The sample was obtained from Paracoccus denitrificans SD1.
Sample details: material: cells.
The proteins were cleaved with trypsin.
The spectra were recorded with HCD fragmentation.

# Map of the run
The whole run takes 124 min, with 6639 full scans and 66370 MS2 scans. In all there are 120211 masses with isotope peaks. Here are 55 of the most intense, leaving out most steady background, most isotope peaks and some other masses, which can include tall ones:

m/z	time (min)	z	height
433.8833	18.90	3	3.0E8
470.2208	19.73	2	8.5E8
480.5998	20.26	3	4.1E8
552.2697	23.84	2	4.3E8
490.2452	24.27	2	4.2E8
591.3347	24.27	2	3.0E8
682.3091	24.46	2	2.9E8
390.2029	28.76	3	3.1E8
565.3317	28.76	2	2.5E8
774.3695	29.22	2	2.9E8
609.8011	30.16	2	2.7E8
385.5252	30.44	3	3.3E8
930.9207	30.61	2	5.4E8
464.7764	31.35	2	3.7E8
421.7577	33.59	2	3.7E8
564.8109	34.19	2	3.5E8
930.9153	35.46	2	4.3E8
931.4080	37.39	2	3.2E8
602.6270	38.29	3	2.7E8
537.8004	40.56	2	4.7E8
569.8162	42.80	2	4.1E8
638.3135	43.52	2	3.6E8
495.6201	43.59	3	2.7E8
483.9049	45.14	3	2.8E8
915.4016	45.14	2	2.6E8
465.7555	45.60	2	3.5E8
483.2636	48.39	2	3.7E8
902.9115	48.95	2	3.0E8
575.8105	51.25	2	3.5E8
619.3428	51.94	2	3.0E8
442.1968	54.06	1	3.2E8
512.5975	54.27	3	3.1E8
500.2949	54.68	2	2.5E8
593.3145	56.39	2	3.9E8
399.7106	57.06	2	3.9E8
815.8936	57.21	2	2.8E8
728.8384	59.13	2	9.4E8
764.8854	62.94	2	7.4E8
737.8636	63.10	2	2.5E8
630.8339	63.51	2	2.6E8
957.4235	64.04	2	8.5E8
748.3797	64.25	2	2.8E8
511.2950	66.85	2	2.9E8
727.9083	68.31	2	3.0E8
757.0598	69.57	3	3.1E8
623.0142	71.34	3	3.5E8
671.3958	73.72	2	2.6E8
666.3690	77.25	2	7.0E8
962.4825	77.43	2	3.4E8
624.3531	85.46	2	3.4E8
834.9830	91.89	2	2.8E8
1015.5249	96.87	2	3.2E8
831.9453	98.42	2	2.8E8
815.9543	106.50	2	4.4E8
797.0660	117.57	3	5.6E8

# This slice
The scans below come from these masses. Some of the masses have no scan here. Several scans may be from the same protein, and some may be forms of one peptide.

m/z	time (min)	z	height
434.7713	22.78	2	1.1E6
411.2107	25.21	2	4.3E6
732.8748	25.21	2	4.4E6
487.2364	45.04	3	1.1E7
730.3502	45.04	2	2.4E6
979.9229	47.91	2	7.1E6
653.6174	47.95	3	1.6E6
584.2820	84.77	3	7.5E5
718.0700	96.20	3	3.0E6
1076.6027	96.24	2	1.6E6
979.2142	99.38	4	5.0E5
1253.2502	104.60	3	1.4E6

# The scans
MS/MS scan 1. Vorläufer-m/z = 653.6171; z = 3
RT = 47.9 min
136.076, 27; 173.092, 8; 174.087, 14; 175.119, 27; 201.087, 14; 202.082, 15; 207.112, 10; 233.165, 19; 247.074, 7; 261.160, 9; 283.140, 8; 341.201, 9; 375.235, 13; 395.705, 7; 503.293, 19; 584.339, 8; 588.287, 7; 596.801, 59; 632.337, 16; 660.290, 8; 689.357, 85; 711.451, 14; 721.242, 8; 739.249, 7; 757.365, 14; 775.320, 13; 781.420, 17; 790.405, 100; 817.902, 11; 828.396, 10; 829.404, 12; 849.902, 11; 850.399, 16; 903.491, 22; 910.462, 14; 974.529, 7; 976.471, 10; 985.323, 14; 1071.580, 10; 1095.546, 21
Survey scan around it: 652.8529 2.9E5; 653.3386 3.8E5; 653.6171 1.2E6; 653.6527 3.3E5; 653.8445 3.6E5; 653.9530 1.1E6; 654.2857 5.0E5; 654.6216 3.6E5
Marked peaks: y1+ 175.119, y3+ 375.235, y4+ 503.293, y5+ 632.337, y6+ 689.357, y7+ 790.405, y7++ 395.705, y8+ 903.491, y9+ 974.529, b2+ 202.082, b7+ 739.249, b9+ 985.323, b7-H2O+ 721.242, a2+ 174.087, int. MD 247.074, Y immonium 136.076
Sequence: NSYDDGSMDALTGEQSIR, 0.99

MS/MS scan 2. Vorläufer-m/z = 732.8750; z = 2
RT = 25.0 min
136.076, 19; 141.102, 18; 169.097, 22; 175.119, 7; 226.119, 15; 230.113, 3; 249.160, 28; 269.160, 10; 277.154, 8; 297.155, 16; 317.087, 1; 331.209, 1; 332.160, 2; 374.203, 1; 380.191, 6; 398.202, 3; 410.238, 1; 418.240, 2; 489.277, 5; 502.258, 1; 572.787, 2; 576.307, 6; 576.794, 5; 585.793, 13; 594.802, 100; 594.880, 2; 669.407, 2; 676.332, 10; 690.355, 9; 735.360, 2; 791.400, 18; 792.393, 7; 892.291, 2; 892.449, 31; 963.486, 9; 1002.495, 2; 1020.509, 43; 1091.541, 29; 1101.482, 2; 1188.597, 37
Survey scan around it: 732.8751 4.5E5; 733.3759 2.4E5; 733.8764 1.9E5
Marked peaks: y1+ 175.119, y3+ 331.209, y4+ 418.240, y5+ 489.277, y6+ 576.307, y7+ 690.355, y8+ 791.400, y9+ 892.449, y10+ 963.486, y11+ 1020.509, y12+ 1091.541, y13+ 1188.597, y13++ 594.802, y14++ 676.332, b2+ 277.154, b3+ 374.203, y11-H2O+ 1002.495, y13-H2O++ 585.793, a2+ 249.160, int. PA-CO 141.102, int. PA 169.097, int. PAG 226.119, int. GAT 230.113, int. PAGA 297.155, int. YPA 332.160, int. PAGAT 398.202, Y immonium 136.076
Sequence: LYPAGATTNSASGVR, 0.99

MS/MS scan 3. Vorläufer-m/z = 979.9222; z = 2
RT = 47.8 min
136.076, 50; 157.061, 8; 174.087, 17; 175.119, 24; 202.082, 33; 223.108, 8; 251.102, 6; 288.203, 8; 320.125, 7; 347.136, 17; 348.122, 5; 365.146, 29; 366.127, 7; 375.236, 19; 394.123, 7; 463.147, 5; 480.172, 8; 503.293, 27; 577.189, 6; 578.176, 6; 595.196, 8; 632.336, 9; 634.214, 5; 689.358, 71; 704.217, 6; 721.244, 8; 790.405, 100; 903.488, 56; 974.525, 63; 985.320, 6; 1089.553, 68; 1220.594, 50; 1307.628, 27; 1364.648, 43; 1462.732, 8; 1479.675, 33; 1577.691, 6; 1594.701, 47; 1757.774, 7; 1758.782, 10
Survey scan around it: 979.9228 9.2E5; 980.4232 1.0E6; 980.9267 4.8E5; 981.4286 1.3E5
Same neutral mass as scan 1, in a different charge state and at about the same time. The peaks in common include scan 1's y1+, y3+, y4+, y5+, y6+, y7+, y8+ and y9+.
Marked peaks: y1+ 175.119, y2+ 288.203, y3+ 375.236, y4+ 503.293, y5+ 632.336, y6+ 689.358, y7+ 790.405, y8+ 903.488, y9+ 974.525, y10+ 1089.553, y11+ 1220.594, y12+ 1307.628, y13+ 1364.648, y14+ 1479.675, y15+ 1594.701, y16+ 1757.774, b2+ 202.082, b3+ 365.146, b4+ 480.172, b5+ 595.196, b9+ 985.320, b3-H2O+ 347.136, b3-NH3+ 348.122, b4-NH3+ 463.147, b5-H2O+ 577.189, b5-NH3+ 578.176, b6-H2O+ 634.214, b7-H2O+ 721.244, a2+ 174.087, int. SY-CO 223.108, int. SY 251.102, int. SYD 366.127, int. YDD 394.123, Y immonium 136.076, y16+ 13C 1758.782
Sequence: NSYDDGSMDALTGEQSIR, 0.99

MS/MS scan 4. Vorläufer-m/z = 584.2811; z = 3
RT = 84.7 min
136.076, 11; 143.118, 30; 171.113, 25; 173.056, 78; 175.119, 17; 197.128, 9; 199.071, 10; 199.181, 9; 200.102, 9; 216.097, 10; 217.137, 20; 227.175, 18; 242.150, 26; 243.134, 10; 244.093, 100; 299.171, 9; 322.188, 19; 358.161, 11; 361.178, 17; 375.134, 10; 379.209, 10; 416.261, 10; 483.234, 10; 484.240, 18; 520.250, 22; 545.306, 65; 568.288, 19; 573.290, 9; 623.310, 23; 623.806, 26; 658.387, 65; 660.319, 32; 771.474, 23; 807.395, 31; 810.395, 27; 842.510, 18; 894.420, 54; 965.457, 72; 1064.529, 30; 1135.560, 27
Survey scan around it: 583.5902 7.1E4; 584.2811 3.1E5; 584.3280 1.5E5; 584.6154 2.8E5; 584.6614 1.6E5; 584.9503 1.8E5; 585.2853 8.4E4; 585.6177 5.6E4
Marked peaks: y1+ 175.119, y3+ 379.209, y5+ 573.290, y6+ 660.319, y7+ 807.395, y8+ 894.420, y9+ 965.457, y9++ 483.234, y10+ 1064.529, y11+ 1135.560, y11++ 568.288, b2+ 173.056, b3+ 244.093, b4+ 375.134, y12-H2O++ 623.310, y12-NH3++ 623.806, a3+ 216.097, int. QA 200.102, int. LQ 242.150, int. QAV 299.171
Sequence: DGAMLQAVASFSGHFGR, 0.99
Another precursor seems to contribute: GLPVTGEPSAALLEQLR/3 at m/z 584.33, with b2+ 171.113, y3+ 416.261, y4+ 545.306, y5+ 658.387, y6+ 771.474, y7+ 842.510

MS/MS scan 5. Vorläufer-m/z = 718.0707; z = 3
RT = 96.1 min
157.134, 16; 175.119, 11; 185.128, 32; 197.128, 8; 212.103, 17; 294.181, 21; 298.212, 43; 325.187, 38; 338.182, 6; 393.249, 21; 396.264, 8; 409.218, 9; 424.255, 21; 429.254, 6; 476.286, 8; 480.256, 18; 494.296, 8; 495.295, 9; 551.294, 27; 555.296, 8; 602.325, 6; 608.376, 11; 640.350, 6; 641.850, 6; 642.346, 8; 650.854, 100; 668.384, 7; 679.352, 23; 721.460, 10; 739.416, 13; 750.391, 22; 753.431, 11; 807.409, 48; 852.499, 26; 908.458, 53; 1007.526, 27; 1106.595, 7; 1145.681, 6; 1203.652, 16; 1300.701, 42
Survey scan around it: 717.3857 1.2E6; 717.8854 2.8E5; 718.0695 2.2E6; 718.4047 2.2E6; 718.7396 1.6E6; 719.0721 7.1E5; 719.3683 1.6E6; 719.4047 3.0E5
Marked peaks: y1+ 175.119, y2+ 338.182, y3+ 409.218, y4+ 480.256, y5+ 551.294, y6+ 679.352, y7+ 750.391, y8+ 807.409, y9+ 908.458, y10+ 1007.526, y11+ 1106.595, y12+ 1203.652, y12++ 602.325, y13+ 1300.701, y13++ 650.854, b2+ 185.128, b3+ 298.212, b4+ 429.254, b6+ 640.350, b7+ 753.431, b8+ 852.499, b11+ 1145.681, y13-H2O++ 641.850, y13-NH3++ 642.346, a2+ 157.134, int. VP 197.128, int. PN 212.103, int. VPP 294.181, int. PNL 325.187, int. VPPV 393.249, int. PNLV 424.255, int. PPVVT 494.296
Sequence: AIIMPNLVPPVVTGAQAAAYR, 0.99

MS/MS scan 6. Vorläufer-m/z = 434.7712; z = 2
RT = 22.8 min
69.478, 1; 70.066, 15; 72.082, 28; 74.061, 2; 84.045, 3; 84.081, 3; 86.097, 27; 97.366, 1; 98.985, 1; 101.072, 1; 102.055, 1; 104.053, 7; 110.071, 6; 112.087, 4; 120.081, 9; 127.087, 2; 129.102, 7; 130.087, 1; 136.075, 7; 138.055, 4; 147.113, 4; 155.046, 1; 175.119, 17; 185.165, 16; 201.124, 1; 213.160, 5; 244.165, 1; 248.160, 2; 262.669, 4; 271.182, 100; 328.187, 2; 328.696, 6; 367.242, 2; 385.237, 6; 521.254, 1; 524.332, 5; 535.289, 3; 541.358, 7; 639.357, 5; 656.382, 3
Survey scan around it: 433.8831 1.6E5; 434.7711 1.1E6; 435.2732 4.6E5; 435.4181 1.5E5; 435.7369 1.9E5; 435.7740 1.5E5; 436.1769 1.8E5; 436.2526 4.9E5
Marked peaks: y1+ 175.119, y4+ 541.358, y4++ 271.182, y5+ 656.382, y5++ 328.696, y6++ 385.237, b2+ 213.160, b3+ 328.187, y4-NH3+ 524.332, y4-NH3++ 262.669, y5-NH3+ 639.357, a2+ 185.165, int. PIR 367.242, P immonium 70.066, V immonium 72.082, L/I immonium 86.097, R-NH3 immonium 112.087
Sequence: VLDPIRR, 0.80; else VLDPLRR, 0.15
I/L variants: identical fragment masses.

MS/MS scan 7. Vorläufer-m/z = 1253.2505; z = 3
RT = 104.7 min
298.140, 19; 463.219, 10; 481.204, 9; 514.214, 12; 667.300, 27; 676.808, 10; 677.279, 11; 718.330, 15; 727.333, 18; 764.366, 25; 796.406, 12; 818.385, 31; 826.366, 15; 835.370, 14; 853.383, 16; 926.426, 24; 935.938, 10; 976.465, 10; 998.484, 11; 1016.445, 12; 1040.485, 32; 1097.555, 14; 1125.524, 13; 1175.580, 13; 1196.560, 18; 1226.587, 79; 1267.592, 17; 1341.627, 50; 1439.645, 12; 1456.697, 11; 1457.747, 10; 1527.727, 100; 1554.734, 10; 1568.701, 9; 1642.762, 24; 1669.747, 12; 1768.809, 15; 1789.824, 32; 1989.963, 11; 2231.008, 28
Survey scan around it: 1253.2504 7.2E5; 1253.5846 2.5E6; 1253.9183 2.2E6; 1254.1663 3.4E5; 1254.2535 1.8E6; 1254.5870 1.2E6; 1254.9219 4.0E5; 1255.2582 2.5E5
Marked peaks: y6+ 667.300, y7+ 853.383, y8+ 1016.445, y10+ 1226.587, y13+ 1527.727, y13++ 764.366, y14+ 1642.762, y15+ 1789.824, y17+ 1989.963, b5+ 514.214, b6+ 677.279, b10+ 1125.524, b11+ 1196.560, b12+ 1267.592, b14+ 1439.645, b15+ 1568.701, b16+ 1669.747, b16++ 835.370, b17+ 1768.809, b21+ 2231.008, y16-H2O++ 935.938, b16-H2O++ 826.366, b18-H2O++ 926.426, int. PAE 298.140, int. TVFD 463.219, int. HVED 481.204
Sequence: DTPAEYPTHIAAGDETVTVFDPGFPLYWHVEDPA, 0.90

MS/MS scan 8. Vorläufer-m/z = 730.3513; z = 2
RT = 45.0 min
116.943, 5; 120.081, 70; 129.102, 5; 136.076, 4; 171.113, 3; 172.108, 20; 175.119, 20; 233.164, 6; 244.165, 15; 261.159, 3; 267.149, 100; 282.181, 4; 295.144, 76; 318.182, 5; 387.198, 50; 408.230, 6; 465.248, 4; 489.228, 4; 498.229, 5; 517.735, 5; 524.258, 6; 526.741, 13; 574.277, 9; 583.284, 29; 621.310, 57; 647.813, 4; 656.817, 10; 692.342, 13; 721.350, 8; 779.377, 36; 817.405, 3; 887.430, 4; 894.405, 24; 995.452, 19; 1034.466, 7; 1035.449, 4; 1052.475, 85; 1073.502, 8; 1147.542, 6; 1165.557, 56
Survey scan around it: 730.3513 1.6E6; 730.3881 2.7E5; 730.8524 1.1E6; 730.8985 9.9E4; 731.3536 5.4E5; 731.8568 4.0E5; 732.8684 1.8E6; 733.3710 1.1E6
Marked peaks: y1+ 175.119, y3+ 387.198, y4+ 524.258, y5+ 621.310, y6+ 692.342, y7+ 779.377, y8+ 894.405, y9+ 995.452, y9++ 498.229, y10+ 1052.475, y10++ 526.741, y11+ 1165.557, y11++ 583.284, y12++ 656.817, b2+ 295.144, b3+ 408.230, b4+ 465.248, b10+ 1073.502, y9-H2O++ 489.228, y10-H2O+ 1034.466, y10-NH3+ 1035.449, y10-H2O++ 517.735, y11-H2O+ 1147.542, y11-H2O++ 574.277, y12-H2O++ 647.813, a2+ 267.149, parent-H2O++ 721.350, int. LG 171.113, int. FL-CO 233.164, int. FL 261.159, int. FLG 318.182, F immonium 120.081
Sequence: FFLGTDSAPHPDR, 0.99

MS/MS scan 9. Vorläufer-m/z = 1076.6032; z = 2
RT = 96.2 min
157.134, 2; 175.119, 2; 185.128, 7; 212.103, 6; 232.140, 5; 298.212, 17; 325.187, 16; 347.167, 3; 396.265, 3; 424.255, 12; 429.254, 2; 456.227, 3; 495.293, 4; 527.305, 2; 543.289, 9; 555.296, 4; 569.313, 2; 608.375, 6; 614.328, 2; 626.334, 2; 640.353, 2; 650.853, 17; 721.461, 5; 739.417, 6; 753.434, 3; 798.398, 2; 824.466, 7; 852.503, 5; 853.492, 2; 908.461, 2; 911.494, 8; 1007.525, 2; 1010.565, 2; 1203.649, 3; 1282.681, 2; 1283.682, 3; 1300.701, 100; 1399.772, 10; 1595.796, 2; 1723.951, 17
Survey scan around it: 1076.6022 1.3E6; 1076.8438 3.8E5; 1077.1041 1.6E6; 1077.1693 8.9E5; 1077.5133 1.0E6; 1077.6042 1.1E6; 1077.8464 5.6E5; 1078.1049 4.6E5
Same neutral mass as scan 5, in a different charge state and at about the same time. Recurring here: that scan's b7+, b8+, y1+, y9+, y10+, y12+, y13+ and y13++.
Marked peaks: y1+ 175.119, y9+ 908.461, y10+ 1007.525, y12+ 1203.649, y13+ 1300.701, y13++ 650.853, y14+ 1399.772, y17+ 1723.951, b2+ 185.128, b3+ 298.212, b4+ 429.254, b6+ 640.353, b7+ 753.434, b8+ 852.503, y13-H2O+ 1282.681, y13-NH3+ 1283.682, a2+ 157.134, int. PN 212.103, int. PNL 325.187, int. PNLV 424.255, int. IMPN 456.227
Sequence: AIIMPNLVPPVVTGAQAAAYR, 0.99

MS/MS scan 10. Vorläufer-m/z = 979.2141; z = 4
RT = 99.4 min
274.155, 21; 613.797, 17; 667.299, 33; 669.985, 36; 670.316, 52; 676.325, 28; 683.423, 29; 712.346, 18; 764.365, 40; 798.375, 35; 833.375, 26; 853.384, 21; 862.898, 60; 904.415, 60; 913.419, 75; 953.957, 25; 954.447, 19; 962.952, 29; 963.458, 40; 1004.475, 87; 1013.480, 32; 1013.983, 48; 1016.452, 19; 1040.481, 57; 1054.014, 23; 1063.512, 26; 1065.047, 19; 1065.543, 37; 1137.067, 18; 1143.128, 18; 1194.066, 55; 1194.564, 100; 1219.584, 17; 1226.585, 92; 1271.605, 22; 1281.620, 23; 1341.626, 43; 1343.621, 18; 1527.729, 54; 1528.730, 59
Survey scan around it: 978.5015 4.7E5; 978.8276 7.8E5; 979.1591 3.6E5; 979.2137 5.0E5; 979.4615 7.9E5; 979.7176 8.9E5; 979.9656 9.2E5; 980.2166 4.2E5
Compared with scan 7, the neutral mass is about 156.10 Da heavier. Shared peaks include that scan's y6+, y7+, y8+, y10+, y13+ and y13++. Moved by the same mass, divided by the ion's charge: scan 7's b5+ to 670.316 (b6+ here), b6+ to 833.375 (b7+ here), b10+ to 1281.620 (b11+ here), b16++ to 913.419 (b17++ here).
Marked peaks: y6+ 667.299, y7+ 853.384, y8+ 1016.452, y10+ 1226.585, y10++ 613.797, y13+ 1527.729, y13++ 764.365, b6+ 670.316, b7+ 833.375, b11+ 1281.620, b13++ 712.346, b15++ 798.375, b16++ 862.898, b17++ 913.419, b18++ 962.952, b19++ 1013.480, b22++ 1194.066, b17-H2O++ 904.415, b18-H2O++ 953.957, b18-NH3++ 954.447, b19-H2O++ 1004.475, b20-H2O++ 1054.014, b18++ 13C 963.458, b19++ 13C 1013.983, b22++ 13C 1194.564, y13+ 13C 1528.730
Sequence: RDTPAEYPTHIAAGDETVTVFDPGFPLYWHVEDPA, 0.90

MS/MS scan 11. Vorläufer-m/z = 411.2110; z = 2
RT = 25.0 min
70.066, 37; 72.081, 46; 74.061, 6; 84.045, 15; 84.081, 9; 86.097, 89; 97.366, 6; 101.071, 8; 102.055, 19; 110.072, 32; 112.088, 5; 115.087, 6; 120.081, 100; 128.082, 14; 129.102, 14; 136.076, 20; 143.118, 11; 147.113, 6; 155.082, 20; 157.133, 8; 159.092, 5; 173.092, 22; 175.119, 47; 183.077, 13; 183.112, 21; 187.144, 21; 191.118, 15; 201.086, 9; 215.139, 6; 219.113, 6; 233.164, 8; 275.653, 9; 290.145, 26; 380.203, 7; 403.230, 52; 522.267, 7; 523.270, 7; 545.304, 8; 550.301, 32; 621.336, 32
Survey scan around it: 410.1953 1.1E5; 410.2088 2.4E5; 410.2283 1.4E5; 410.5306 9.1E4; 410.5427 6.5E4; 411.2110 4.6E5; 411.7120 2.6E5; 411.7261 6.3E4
Marked peaks: y1+ 175.119, y2+ 290.145, y3+ 403.230, y4+ 550.301, y4++ 275.653, y5+ 621.336, b2+ 201.086, b2-H2O+ 183.077, a1+ 102.055, a2+ 173.092, int. AF-CO 191.118, int. AF 219.113, E-H2O immonium 84.045, L/I immonium 86.097, R-NH3 immonium 112.088, F immonium 120.081
Sequence: EAAFIDR, 0.99

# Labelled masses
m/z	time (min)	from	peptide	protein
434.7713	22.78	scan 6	VLDPIRR (I or L uncertain)	pyrC
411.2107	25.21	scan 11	EAAFIDR	pyrC
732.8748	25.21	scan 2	LYPAGATTNSASGVR	pyrC
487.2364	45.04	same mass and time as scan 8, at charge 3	FFLGTDSAPHPDR	pyrC
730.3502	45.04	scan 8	FFLGTDSAPHPDR	pyrC
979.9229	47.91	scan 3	NSYDDGSMDALTGEQSIR	nuoD
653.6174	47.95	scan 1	NSYDDGSMDALTGEQSIR	nuoD
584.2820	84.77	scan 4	DGAMLQAVASFSGHFGR	pyrC
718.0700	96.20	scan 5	AIIMPNLVPPVVTGAQAAAYR	pyrC
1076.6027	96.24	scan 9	AIIMPNLVPPVVTGAQAAAYR	pyrC
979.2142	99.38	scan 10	RDTPAEYPTHIAAGDETVTVFDPGFPLYWHVEDPA	pyrC
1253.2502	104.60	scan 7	DTPAEYPTHIAAGDETVTVFDPGFPLYWHVEDPA	pyrC

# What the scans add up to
- Scans 2, 4, 5, 6, 7, 8, 9, 10 and 11: 8 peptides of Dihydroorotase (pyrC, A1BAI7). These scans cover residues 19-56, 100-114, 150-163, 241-253 and 313-347 of its 347 residues.